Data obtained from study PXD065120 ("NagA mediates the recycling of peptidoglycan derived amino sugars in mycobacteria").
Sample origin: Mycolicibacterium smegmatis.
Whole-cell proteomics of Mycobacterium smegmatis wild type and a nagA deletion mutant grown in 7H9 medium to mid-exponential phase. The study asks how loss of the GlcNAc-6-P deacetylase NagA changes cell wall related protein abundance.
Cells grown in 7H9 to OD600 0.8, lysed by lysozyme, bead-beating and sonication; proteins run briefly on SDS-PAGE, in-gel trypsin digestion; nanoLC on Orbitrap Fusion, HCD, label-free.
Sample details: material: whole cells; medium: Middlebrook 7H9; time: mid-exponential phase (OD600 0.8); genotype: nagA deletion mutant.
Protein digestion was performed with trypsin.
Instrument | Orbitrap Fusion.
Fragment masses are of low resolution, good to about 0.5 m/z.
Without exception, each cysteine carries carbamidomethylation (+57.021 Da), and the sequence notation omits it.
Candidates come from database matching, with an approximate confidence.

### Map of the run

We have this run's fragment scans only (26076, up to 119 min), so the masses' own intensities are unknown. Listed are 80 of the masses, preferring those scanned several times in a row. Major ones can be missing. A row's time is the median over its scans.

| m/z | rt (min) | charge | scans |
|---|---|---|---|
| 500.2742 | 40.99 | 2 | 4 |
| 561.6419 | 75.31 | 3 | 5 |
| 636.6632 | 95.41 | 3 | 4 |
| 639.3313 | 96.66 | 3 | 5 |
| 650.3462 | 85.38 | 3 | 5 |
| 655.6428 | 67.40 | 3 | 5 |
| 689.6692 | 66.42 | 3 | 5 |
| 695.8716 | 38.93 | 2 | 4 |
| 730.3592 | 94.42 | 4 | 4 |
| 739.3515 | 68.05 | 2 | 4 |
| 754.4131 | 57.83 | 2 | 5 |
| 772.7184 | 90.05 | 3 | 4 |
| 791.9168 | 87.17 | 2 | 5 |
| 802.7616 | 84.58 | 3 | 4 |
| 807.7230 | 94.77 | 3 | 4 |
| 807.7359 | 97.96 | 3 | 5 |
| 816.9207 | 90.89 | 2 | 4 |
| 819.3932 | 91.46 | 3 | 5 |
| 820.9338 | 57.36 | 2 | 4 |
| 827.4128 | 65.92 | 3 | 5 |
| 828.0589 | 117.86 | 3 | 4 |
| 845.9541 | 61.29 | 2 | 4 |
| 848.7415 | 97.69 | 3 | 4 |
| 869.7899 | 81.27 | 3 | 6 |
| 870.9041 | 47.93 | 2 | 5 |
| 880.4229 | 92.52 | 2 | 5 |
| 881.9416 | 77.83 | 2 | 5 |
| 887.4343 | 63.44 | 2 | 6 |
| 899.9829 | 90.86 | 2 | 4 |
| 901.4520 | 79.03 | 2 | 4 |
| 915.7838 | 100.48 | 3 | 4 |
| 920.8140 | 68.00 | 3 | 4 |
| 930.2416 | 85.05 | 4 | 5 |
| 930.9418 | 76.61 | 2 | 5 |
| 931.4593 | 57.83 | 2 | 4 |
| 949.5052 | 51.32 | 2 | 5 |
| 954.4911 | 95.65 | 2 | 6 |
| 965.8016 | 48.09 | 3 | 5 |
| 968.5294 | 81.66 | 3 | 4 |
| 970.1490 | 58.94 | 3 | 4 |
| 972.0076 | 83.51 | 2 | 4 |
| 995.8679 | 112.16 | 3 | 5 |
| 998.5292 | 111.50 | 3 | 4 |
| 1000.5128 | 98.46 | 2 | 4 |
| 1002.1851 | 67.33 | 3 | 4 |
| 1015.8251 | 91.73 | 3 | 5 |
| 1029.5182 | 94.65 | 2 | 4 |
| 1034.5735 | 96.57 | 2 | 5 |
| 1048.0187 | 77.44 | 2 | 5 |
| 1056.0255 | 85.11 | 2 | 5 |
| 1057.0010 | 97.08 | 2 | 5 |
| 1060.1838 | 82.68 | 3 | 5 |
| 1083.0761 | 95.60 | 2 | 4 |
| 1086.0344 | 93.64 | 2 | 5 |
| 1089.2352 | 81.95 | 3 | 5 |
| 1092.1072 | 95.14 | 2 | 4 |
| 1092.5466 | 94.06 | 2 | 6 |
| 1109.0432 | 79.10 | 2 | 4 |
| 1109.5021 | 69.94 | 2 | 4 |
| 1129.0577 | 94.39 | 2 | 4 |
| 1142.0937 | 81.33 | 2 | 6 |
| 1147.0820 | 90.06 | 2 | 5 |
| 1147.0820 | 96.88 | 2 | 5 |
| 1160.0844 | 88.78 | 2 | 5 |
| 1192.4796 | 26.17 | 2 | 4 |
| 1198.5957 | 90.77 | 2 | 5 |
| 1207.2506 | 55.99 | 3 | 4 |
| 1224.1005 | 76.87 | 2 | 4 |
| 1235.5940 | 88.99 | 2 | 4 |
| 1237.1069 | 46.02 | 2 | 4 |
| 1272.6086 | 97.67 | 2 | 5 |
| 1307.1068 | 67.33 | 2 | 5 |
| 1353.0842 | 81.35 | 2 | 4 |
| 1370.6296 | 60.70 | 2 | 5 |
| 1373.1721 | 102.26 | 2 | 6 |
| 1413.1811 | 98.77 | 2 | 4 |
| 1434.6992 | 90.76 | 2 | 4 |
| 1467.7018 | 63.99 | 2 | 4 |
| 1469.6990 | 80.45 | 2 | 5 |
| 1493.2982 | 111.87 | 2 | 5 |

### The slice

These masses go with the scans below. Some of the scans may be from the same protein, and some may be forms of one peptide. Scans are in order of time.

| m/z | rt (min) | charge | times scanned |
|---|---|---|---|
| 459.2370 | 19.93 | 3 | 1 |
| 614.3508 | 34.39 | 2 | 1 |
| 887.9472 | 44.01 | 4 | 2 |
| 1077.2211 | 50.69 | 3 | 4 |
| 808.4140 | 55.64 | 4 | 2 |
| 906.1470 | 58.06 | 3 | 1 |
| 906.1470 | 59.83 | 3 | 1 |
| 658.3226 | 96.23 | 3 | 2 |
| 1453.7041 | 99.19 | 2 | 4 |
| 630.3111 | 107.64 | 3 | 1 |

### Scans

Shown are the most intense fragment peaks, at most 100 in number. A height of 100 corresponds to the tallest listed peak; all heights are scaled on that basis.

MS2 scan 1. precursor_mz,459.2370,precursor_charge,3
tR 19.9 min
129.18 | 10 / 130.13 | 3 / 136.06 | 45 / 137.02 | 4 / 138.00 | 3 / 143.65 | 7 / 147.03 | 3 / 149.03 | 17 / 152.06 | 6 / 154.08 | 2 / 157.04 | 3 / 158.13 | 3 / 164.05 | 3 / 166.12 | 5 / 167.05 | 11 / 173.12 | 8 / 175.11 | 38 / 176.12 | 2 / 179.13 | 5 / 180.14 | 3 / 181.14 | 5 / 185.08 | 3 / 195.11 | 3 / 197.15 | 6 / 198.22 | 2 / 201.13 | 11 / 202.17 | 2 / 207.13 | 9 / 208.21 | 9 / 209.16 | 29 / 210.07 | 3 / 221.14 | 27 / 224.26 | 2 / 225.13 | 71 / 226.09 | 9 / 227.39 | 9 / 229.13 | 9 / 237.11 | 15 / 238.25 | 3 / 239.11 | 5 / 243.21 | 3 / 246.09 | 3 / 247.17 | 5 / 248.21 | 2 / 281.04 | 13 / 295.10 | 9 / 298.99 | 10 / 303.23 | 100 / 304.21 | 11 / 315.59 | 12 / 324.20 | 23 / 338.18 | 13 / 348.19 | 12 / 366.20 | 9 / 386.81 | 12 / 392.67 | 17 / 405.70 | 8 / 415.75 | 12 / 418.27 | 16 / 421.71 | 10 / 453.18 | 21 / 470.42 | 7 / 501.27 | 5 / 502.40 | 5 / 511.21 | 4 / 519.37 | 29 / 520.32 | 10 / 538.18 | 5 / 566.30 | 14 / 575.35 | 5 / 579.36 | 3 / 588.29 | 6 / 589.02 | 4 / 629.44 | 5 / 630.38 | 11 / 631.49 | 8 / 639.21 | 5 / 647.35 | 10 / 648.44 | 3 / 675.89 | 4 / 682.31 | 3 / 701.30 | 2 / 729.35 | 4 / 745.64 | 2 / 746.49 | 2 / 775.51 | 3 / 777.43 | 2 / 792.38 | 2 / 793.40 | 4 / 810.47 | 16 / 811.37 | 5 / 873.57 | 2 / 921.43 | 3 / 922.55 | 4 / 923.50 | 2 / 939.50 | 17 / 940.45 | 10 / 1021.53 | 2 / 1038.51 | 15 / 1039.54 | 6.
Ranking:
  ISHVEYQTDKR [0.99]
Protein: Elongation factor Tu (tuf, A0QS98)
Labelled peaks: 136.06 -> imm(Y), 158.13 -> y_1-NH3, 173.12 -> a_2, 175.11 -> y_1, 201.13 -> b_2, 303.23 -> y_2, 324.20 -> y_5(2+), 338.18 -> b_3, 392.67 -> y_9(3+), 405.70 -> y_6(2+), 418.27 -> y_3, 421.71 -> y_10(3+), 470.42 -> y_7(2+), 501.27 -> y_4-H2O, 519.37 -> y_4, 520.32 -> y_4 M+1, 566.30 -> b_5, 588.29 -> y_9(2+), 630.38 -> y_5-NH3, 647.35 -> y_5, 648.44 -> y_5 M+1, 729.35 -> b_6, 810.47 -> y_6, 811.37 -> y_6 M+1, 921.43 -> y_7-H2O, 939.50 -> y_7, 940.45 -> y_7 M+1, 1021.53 -> y_8-NH3, 1038.51 -> y_8, 1039.54 -> y_8 M+1

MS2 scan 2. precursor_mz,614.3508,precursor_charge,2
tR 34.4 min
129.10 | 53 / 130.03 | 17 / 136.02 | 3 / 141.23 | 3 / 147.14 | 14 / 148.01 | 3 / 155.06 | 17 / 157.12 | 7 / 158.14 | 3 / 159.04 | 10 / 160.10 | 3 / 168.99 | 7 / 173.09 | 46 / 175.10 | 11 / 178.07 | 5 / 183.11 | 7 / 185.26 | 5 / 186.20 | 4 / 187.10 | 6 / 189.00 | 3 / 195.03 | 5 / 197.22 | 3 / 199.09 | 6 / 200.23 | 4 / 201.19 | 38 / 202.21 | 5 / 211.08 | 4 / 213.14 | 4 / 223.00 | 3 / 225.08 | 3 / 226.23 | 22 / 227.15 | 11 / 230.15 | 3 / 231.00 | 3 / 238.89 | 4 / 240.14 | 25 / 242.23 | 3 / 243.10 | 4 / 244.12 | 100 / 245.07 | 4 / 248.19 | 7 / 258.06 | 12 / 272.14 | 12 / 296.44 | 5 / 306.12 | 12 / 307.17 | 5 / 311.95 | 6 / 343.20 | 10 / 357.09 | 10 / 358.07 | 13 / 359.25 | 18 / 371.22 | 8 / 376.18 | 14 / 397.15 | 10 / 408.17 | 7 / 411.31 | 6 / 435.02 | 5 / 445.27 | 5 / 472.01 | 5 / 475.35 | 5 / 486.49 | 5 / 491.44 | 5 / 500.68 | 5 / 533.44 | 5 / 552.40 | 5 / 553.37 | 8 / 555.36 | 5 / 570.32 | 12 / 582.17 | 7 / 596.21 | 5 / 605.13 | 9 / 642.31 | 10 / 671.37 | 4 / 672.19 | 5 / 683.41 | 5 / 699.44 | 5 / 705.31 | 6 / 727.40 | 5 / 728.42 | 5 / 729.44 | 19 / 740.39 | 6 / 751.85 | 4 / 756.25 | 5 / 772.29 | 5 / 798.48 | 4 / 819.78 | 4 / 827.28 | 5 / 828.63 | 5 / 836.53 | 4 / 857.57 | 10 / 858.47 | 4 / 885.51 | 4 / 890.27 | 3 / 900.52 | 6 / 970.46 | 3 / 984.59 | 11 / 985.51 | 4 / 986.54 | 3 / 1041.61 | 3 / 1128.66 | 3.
Ranking:
  VSALKALEGDPK [0.99]
Protein: Elongation factor Tu (tuf, A0QS98)
Labelled peaks: 129.10 -> y_1-H2O, 147.14 -> y_1, 159.04 -> a_2, 187.10 -> b_2, 226.23 -> y_2-H2O, 230.15 -> a_3, 240.14 -> b_3-H2O, 244.12 -> y_2, 258.06 -> b_3, 343.20 -> a_4, 359.25 -> y_3, 371.22 -> b_4, 552.40 -> b_6-H2O, 553.37 -> b_6-NH3, 570.32 -> b_6, 683.41 -> b_7, 729.44 -> y_7, 857.57 -> y_8, 858.47 -> y_8 M+1, 984.59 -> b_10, 985.51 -> b_10 M+1, 1041.61 -> y_10, 1128.66 -> y_11

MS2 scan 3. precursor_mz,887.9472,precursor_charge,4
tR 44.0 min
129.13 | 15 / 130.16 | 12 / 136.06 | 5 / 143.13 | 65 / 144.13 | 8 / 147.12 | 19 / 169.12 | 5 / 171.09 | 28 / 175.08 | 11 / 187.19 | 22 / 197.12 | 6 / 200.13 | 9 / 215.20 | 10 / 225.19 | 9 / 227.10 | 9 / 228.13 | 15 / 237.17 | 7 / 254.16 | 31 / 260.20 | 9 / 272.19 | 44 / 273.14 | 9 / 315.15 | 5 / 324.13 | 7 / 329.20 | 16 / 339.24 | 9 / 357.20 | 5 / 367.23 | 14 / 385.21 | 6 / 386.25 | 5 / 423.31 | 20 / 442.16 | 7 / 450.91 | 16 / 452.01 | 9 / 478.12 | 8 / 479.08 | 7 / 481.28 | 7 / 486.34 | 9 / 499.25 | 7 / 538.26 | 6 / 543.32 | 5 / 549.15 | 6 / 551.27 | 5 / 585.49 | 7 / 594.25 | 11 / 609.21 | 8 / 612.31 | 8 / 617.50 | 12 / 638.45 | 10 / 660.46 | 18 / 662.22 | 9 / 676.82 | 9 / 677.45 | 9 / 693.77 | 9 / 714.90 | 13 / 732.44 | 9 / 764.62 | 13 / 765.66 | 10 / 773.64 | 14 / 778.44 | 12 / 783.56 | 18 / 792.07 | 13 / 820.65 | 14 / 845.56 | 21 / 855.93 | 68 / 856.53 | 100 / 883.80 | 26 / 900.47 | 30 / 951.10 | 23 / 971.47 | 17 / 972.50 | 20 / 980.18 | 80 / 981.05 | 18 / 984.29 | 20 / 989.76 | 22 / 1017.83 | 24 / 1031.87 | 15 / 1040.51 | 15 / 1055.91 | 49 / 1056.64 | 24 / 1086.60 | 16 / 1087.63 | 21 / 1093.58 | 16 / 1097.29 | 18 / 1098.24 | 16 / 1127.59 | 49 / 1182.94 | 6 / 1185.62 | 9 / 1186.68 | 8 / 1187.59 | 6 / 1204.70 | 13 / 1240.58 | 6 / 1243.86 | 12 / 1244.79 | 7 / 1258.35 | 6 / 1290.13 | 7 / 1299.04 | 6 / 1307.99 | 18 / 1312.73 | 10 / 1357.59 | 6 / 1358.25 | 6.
Ranking:
  GITINISHVEYQTDKRHYAHVDAPGHADYIK [0.99]
Protein: Elongation factor Tu (tuf, A0QS98)
Labelled peaks: 129.13 -> y_1-H2O, 136.06 -> imm(Y), 143.13 -> a_2, 147.12 -> y_1, 171.09 -> b_2, 254.16 -> b_3-H2O, 260.20 -> y_2, 272.19 -> b_3, 367.23 -> b_4-H2O, 385.21 -> b_4, 423.31 -> y_3, 450.91 -> y_8(2+), 481.28 -> b_5-H2O, 486.34 -> y_9(2+), 499.25 -> b_5, 538.26 -> y_4, 609.21 -> y_5, 612.31 -> b_6, 900.47 -> y_8, 951.10 -> y_24(3+), 971.47 -> y_9, 980.18 -> y_25(3+), 989.76 -> y_17(2+), 1017.83 -> y_26(3+), 1055.91 -> y_27(3+), 1086.60 -> y_10, 1185.62 -> y_11, 1186.68 -> y_11 M+1, 1290.13 -> b_22(2+)

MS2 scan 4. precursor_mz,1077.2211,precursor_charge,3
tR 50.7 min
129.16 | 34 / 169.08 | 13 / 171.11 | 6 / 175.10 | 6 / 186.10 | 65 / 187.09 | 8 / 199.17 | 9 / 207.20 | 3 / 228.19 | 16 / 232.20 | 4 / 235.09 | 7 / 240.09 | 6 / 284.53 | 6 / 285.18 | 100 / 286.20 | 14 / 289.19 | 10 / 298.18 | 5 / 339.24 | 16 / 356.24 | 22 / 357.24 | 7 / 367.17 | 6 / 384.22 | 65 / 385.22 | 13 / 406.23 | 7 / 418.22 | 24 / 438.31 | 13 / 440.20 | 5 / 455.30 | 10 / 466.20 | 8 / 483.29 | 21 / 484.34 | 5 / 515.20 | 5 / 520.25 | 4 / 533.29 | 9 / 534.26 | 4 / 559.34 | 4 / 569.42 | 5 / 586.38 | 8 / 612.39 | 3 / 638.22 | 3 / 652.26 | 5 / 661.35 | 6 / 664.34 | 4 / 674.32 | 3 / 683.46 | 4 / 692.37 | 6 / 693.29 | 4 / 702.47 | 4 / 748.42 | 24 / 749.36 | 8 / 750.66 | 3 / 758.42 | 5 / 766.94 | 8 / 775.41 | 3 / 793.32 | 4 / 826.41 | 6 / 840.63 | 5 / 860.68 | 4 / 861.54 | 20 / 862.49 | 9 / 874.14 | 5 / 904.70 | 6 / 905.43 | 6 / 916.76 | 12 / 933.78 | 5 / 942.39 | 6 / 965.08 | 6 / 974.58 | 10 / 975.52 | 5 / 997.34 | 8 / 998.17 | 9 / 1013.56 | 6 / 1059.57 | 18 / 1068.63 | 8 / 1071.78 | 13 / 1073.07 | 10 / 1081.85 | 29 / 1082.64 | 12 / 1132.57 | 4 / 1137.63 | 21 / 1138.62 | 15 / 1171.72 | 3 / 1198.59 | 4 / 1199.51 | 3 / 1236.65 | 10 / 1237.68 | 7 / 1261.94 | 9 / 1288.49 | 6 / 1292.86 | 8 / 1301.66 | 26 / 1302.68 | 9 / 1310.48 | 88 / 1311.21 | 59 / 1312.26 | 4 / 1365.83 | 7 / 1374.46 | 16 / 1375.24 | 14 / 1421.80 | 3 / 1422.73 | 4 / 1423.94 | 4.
Ranking:
  GQVVVKPGTTTPHTEFEGQVYILSKDEGGR [0.99]
Protein: Elongation factor Tu (tuf, A0QS98)
Labelled peaks: 169.08 -> b_2-NH3, 175.10 -> y_1, 186.10 -> b_2, 232.20 -> y_2, 285.18 -> b_3, 289.19 -> y_3, 356.24 -> a_4, 367.17 -> b_4-NH3, 384.22 -> b_4, 385.22 -> b_4 M+1, 418.22 -> y_4, 455.30 -> a_5, 483.29 -> b_5, 515.20 -> y_5-H2O, 533.29 -> y_5, 534.26 -> y_5 M+1, 661.35 -> y_6, 748.42 -> y_7, 749.36 -> y_7 M+1, 861.54 -> y_8, 862.49 -> y_8 M+1, 916.76 -> y_25(3+), 974.58 -> y_9, 975.52 -> y_9 M+1, 1068.63 -> b_11, 1081.85 -> y_19(2+), 1137.63 -> y_10, 1138.62 -> y_10 M+1, 1236.65 -> y_11, 1237.68 -> y_11 M+1, 1261.94 -> y_23(2+), 1310.48 -> y_24(2+), 1374.46 -> y_25(2+), 1421.80 -> y_13, 1423.94 -> y_26(2+)

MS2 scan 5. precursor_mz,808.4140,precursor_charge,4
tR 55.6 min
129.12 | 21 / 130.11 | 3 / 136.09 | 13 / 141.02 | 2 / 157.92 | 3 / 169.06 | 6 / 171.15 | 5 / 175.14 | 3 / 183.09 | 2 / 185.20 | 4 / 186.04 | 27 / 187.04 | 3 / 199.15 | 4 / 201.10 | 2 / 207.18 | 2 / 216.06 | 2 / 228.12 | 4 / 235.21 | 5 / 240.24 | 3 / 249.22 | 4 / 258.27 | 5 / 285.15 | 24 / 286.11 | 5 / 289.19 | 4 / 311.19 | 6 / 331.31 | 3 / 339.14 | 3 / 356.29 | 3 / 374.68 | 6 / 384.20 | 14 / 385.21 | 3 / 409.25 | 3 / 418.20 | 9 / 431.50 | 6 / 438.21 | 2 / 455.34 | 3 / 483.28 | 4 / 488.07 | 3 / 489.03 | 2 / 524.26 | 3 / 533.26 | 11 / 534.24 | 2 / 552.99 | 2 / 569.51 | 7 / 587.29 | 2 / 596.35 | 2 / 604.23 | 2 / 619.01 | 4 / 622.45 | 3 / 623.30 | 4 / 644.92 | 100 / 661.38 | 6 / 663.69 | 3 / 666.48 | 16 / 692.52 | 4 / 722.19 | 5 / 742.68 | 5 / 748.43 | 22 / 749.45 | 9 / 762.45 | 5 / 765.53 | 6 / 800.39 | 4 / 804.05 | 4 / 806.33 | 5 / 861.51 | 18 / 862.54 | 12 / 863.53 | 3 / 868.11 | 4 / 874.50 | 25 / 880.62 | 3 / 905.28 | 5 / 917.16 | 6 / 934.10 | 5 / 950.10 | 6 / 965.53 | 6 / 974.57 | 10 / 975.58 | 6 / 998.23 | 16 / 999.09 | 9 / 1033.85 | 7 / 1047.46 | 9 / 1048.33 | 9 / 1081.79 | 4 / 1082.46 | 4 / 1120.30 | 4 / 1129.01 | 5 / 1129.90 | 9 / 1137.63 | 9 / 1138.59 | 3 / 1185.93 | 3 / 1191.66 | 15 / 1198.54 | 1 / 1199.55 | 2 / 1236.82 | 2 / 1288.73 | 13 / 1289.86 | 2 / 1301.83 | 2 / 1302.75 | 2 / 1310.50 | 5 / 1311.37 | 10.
Against scan 4, the neutral mass is about 0.99 Da heavier. Recurring here: scan 4's y_1, y_3, y_4, y_5, y_6, y_8, y_9 and y_10.
Ranking:
  GQVVVKPGTTTPHTEFEGQ[+0.9840]VYILSKDEGGR [0.70]
  other [0.30]
Protein: Elongation factor Tu (tuf, A0QS98), if the peptide is right
Labelled peaks: 136.09 -> imm(Y), 169.06 -> b_2-NH3, 175.14 -> y_1, 186.04 -> b_2, 285.15 -> b_3, 289.19 -> y_3, 384.20 -> b_4, 385.21 -> b_4 M+1, 418.20 -> y_4, 483.28 -> b_5, 533.26 -> y_5, 534.24 -> y_5 M+1, 661.38 -> y_6, 748.43 -> y_7 or b_8-NH3, 765.53 -> b_8, 861.51 -> y_8, 862.54 -> y_8 M+1, 874.50 -> y_24(3+), 974.57 -> y_9, 975.58 -> y_9 M+1, 998.23 -> b_19(2+), 1047.46 -> b_20(2+), 1137.63 -> y_10, 1138.59 -> y_10 M+1

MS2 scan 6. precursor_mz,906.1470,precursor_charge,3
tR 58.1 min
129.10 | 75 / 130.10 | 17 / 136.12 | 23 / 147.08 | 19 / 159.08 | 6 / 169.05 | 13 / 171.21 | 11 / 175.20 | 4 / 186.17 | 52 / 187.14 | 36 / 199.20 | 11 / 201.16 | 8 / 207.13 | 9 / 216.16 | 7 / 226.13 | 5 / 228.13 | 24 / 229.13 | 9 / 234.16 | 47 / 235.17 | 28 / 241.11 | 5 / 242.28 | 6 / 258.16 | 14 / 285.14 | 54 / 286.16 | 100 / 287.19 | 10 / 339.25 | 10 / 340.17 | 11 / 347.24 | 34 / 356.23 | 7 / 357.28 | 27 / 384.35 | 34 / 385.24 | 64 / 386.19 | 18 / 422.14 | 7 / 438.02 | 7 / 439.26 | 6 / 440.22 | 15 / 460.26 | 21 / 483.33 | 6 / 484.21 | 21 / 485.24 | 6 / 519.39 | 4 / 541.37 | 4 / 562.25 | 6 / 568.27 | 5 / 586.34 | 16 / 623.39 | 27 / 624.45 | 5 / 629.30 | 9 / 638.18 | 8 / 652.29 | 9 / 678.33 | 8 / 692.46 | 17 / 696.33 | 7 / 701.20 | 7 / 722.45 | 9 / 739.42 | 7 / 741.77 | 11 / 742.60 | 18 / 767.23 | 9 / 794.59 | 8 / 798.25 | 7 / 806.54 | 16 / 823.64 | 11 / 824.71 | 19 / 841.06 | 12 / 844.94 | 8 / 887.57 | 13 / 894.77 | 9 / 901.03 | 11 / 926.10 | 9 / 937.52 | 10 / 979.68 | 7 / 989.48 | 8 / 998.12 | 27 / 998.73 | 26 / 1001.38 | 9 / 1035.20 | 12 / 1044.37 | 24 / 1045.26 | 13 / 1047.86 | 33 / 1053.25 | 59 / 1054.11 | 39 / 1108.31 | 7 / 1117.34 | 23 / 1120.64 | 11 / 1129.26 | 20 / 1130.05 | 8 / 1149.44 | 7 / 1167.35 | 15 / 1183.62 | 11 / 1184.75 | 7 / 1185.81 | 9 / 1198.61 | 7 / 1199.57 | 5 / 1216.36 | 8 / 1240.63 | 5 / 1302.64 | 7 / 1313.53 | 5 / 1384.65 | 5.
Against scan 4, this peptide measures about 513.22 Da lighter. Recurring here: scan 4's b_2, b_3, b_4 and b_5. Moved by the same mass, divided by the ion's charge: that scan's y_26(2+) to 1167.35 (y_21(2+) here).
Ranking:
  GQVVVKPGTTTPHTEFEGQ[+0.9840]VYILSK [0.65]
  GQ[+0.9840]VVVKPGTTTPHTEFEGQVYILSK [0.10]
  other [0.25]
Positional isomers that this scan does not fully resolve.
Protein: Elongation factor Tu (tuf, A0QS98), if the peptide is right
Labelled peaks, assuming the first: 129.10 -> y_1-H2O, 136.12 -> imm(Y), 147.08 -> y_1, 169.05 -> b_2-NH3, 186.17 -> b_2, 216.16 -> y_2-H2O, 234.16 -> y_2, 285.14 -> b_3, 347.24 -> y_3, 356.23 -> a_4, 384.35 -> b_4, 460.26 -> y_4, 483.33 -> b_5, 484.21 -> b_10(2+), 519.39 -> y_9(2+), 623.39 -> y_5, 624.45 -> y_5 M+1, 722.45 -> y_6, 926.10 -> y_16(2+), 998.12 -> b_19(2+), 1047.86 -> b_20(2+), 1053.25 -> y_19(2+), 1129.26 -> b_21(2+), 1167.35 -> y_21(2+), 1185.81 -> b_22(2+), 1302.64 -> b_13, 1313.53 -> y_11

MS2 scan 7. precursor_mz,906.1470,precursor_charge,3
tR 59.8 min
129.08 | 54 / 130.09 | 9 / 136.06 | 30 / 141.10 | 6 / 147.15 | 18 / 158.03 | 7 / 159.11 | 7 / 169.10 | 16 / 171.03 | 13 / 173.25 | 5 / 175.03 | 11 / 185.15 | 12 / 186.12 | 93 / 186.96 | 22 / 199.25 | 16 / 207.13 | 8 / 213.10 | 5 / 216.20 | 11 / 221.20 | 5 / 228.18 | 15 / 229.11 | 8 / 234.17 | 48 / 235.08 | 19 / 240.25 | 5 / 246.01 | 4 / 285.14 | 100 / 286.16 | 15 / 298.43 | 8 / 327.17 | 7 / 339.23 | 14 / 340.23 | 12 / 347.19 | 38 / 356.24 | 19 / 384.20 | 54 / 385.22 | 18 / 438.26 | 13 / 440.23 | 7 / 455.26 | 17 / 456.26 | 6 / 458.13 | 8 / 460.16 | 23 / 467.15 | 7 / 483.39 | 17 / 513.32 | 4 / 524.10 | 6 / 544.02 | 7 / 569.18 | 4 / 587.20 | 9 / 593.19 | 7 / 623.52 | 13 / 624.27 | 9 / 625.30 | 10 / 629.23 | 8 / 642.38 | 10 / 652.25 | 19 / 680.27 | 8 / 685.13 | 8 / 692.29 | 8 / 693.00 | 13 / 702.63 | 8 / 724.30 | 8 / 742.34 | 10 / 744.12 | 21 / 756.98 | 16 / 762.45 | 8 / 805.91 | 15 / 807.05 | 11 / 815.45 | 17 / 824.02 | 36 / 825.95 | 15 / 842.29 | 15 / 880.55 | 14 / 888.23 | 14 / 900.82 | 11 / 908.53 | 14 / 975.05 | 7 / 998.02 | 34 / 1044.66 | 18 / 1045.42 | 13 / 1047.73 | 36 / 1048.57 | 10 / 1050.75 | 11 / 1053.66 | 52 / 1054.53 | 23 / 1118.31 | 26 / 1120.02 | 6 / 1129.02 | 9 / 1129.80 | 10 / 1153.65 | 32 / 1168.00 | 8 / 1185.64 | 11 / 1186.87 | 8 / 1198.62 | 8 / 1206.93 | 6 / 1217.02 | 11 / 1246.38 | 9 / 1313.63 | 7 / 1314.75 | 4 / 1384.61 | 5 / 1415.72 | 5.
Against scan 4, the neutral mass is about 513.22 Da lighter. The peaks in common include that scan's b_2, b_3, b_4 and b_5. Shifted by that mass, divided by the ion's charge: that scan's y_13 to 908.53 (y_8 here), y_24(2+) to 1053.66 (y_19(2+) here).
Ranking:
  GQVVVKPGTTTPHTEFEGQ[+0.9840]VYILSK [0.95]
Protein: Elongation factor Tu (tuf, A0QS98)
Labelled peaks: 129.08 -> y_1-H2O, 136.06 -> imm(Y), 147.15 -> y_1, 158.03 -> a_2, 186.12 -> b_2, 234.17 -> y_2, 285.14 -> b_3, 347.19 -> y_3, 356.24 -> a_4, 384.20 -> b_4, 385.22 -> b_4 M+1, 460.16 -> y_4, 483.39 -> b_5, 702.63 -> b_14(2+) or y_19(3+), 908.53 -> y_8, 998.02 -> b_19(2+), 1044.66 -> y_19-H2O(2+), 1047.73 -> b_20(2+), 1053.66 -> y_19(2+), 1120.02 -> b_21-H2O(2+), 1129.02 -> b_21(2+), 1185.64 -> b_22(2+), 1313.63 -> y_11, 1314.75 -> y_11 M+1

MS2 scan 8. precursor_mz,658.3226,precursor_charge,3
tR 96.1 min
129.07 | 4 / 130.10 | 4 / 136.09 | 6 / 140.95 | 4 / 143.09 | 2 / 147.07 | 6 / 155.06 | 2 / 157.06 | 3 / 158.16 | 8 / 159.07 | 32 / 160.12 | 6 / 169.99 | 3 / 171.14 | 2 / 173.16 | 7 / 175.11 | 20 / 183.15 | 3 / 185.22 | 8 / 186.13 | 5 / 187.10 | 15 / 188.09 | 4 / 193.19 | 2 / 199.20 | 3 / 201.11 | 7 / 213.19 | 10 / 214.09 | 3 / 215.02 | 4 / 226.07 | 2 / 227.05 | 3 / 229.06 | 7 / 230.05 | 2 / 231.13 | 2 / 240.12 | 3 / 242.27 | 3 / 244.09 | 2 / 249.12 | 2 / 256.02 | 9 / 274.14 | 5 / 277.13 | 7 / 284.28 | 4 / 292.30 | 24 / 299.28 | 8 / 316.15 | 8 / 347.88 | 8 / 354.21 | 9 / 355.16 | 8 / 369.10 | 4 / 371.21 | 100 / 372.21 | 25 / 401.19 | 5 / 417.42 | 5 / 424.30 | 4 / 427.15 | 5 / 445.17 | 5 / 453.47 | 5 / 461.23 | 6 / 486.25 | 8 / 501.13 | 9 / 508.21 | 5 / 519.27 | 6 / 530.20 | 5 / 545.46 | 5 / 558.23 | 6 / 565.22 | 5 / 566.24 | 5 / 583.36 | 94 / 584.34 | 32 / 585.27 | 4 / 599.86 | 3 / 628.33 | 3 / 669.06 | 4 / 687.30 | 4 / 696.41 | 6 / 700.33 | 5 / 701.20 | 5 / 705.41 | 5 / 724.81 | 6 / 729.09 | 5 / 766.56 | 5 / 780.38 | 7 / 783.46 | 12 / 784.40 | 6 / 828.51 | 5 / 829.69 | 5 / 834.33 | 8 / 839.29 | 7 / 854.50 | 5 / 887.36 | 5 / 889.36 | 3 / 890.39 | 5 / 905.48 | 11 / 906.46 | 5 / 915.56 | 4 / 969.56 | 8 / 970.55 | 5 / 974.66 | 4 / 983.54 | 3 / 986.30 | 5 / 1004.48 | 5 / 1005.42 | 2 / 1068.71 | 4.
Ranking:
  SVEELM[+15.9949]EAVDASIPDPVR [0.99]
Protein: Elongation factor Tu (tuf, A0QS98)
Labelled peaks: 159.07 -> a_2, 175.11 -> y_1, 187.10 -> b_2, 274.14 -> y_2, 292.30 -> y_5(2+), 316.15 -> b_3, 354.21 -> y_3-NH3, 371.21 -> y_3, 372.21 -> y_3 M+1, 427.15 -> b_4-H2O, 445.17 -> b_4, 486.25 -> y_4, 558.23 -> b_5, 583.36 -> y_5, 584.34 -> y_5 M+1, 696.41 -> y_6, 705.41 -> b_6, 783.46 -> y_7, 784.40 -> y_7 M+1, 834.33 -> b_7, 854.50 -> y_8, 887.36 -> b_8-H2O, 905.48 -> b_8, 906.46 -> b_8 M+1, 969.56 -> y_9, 970.55 -> y_9 M+1, 1004.48 -> b_9, 1005.42 -> b_9 M+1

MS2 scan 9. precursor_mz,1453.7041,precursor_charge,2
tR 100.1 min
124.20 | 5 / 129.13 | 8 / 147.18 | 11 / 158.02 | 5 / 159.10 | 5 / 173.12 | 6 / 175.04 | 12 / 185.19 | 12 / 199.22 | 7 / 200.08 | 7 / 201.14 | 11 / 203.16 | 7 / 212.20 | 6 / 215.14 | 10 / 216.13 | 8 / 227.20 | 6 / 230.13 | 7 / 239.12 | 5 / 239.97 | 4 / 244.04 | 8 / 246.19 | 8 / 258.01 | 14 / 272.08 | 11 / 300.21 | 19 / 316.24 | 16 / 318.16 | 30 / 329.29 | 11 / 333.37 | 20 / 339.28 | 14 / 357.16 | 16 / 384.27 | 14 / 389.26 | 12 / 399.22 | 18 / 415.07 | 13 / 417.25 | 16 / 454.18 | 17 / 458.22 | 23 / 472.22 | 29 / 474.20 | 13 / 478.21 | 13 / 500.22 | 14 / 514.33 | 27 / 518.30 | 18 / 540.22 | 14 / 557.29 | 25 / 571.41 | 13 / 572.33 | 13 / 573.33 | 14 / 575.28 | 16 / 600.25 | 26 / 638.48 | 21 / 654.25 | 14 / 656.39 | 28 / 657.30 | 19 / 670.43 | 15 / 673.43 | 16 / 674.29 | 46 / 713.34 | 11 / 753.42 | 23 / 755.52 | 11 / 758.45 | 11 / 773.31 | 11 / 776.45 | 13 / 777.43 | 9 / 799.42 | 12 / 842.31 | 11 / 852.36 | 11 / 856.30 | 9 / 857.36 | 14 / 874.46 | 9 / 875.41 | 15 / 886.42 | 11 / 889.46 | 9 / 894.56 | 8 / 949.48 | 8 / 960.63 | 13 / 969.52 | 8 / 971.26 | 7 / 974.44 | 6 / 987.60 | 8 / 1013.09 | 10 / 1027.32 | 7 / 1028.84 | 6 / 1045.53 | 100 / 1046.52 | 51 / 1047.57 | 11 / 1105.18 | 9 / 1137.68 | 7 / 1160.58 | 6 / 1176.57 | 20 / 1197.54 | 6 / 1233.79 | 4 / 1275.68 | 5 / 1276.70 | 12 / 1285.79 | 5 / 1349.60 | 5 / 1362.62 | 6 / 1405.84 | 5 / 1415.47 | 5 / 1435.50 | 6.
Ranking:
  TTDVTGVVTLPEGTEMVMPGDNTDISVK [0.99]
Protein: Elongation factor Tu (tuf, A0QS98)
Labelled peaks: 129.13 -> y_1-H2O, 147.18 -> y_1, 175.04 -> a_2, 185.19 -> b_2-H2O, 203.16 -> b_2, 246.19 -> y_2, 300.21 -> b_3-H2O, 316.24 -> y_3-NH3, 318.16 -> b_3, 333.37 -> y_3, 389.26 -> a_4, 399.22 -> b_4-H2O, 417.25 -> b_4, 500.22 -> b_5-H2O, 518.30 -> b_5, 557.29 -> b_6-H2O, 575.28 -> b_6, 656.39 -> b_7-H2O, 674.29 -> b_7, 758.45 -> y_7-H2O, 773.31 -> b_8, 776.45 -> y_7, 874.46 -> b_9, 960.63 -> y_18(2+), 969.52 -> b_10-H2O, 987.60 -> b_10, 1045.53 -> y_10, 1046.52 -> y_10 M+1, 1176.57 -> y_11, 1275.68 -> y_12

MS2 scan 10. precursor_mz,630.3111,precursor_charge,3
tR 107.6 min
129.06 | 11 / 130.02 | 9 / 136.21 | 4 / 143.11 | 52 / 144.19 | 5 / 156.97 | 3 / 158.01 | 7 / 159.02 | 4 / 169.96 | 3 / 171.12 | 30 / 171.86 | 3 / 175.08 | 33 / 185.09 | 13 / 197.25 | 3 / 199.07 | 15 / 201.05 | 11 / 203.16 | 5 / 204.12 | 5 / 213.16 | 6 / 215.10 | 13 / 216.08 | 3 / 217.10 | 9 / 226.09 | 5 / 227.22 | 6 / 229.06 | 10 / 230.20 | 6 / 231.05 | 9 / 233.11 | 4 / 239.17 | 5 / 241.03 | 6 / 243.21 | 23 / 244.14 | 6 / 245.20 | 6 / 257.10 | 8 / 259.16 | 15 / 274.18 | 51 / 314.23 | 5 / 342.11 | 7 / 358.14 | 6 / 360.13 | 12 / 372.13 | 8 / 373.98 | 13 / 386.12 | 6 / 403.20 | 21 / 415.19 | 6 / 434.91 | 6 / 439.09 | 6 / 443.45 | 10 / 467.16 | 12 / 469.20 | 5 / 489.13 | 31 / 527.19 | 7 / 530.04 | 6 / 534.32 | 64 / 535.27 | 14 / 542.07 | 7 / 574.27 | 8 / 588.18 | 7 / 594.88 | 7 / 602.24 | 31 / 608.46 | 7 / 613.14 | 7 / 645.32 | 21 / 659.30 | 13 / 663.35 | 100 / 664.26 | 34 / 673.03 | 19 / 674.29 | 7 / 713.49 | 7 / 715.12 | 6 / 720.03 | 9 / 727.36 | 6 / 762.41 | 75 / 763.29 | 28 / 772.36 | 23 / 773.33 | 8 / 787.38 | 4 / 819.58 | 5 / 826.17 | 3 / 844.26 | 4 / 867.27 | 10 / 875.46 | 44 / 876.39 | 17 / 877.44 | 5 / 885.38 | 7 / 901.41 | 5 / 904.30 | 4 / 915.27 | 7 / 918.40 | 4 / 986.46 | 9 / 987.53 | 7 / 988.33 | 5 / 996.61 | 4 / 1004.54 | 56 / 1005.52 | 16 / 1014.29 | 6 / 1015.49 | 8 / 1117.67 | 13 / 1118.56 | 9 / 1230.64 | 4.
Ranking:
  AVDDEELIELVEMEVR [0.99]
Protein: Elongation factor Tu (tuf, A0QS98)
Labelled peaks: 143.11 -> a_2, 171.12 -> b_2, 175.08 -> y_1, 274.18 -> y_2, 403.20 -> y_3, 443.45 -> b_8(2+), 534.32 -> y_4, 535.27 -> y_4 M+1, 645.32 -> y_5-H2O, 659.30 -> b_6, 663.35 -> y_5, 664.26 -> y_5 M+1, 762.41 -> y_6, 763.29 -> y_6 M+1, 772.36 -> b_7, 773.33 -> b_7 M+1, 875.46 -> y_7, 876.39 -> y_7 M+1, 885.38 -> b_8, 1004.54 -> y_8, 1005.52 -> y_8 M+1, 1117.67 -> y_9, 1118.56 -> y_9 M+1, 1230.64 -> y_10

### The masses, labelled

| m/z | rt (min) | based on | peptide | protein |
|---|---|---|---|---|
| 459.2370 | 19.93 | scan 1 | ISHVEYQTDKR | tuf |
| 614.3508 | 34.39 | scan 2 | VSALKALEGDPK | tuf |
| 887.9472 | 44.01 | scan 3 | GITINISHVEYQTDKRHYAHVDAPGHADYIK | tuf |
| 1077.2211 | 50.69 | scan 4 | GQVVVKPGTTTPHTEFEGQVYILSKDEGGR | tuf |
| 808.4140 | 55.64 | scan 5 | GQVVVKPGTTTPHTEFEGQ[+0.9840]VYILSKDEGGR (uncertain) | tuf, if the peptide is right |
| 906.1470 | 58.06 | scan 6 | GQVVVKPGTTTPHTEFEGQ[+0.9840]VYILSK (uncertain) | tuf, if the peptide is right |
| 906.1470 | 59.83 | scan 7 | GQVVVKPGTTTPHTEFEGQ[+0.9840]VYILSK | tuf |
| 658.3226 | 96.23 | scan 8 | SVEELM[+15.9949]EAVDASIPDPVR | tuf |
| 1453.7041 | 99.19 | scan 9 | TTDVTGVVTLPEGTEMVMPGDNTDISVK | tuf |
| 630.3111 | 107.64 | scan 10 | AVDDEELIELVEMEVR | tuf |

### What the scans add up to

- Scans 1, 2, 3, 4, 7, 8, 9 and 10: 8 peptides of Elongation factor Tu (tuf, A0QS98). These scans cover residues 62-92, 142-157, 174-185, 189-206, 292-321 and 337-364 of its 396 residues. Scans 5 and 6 may belong here too.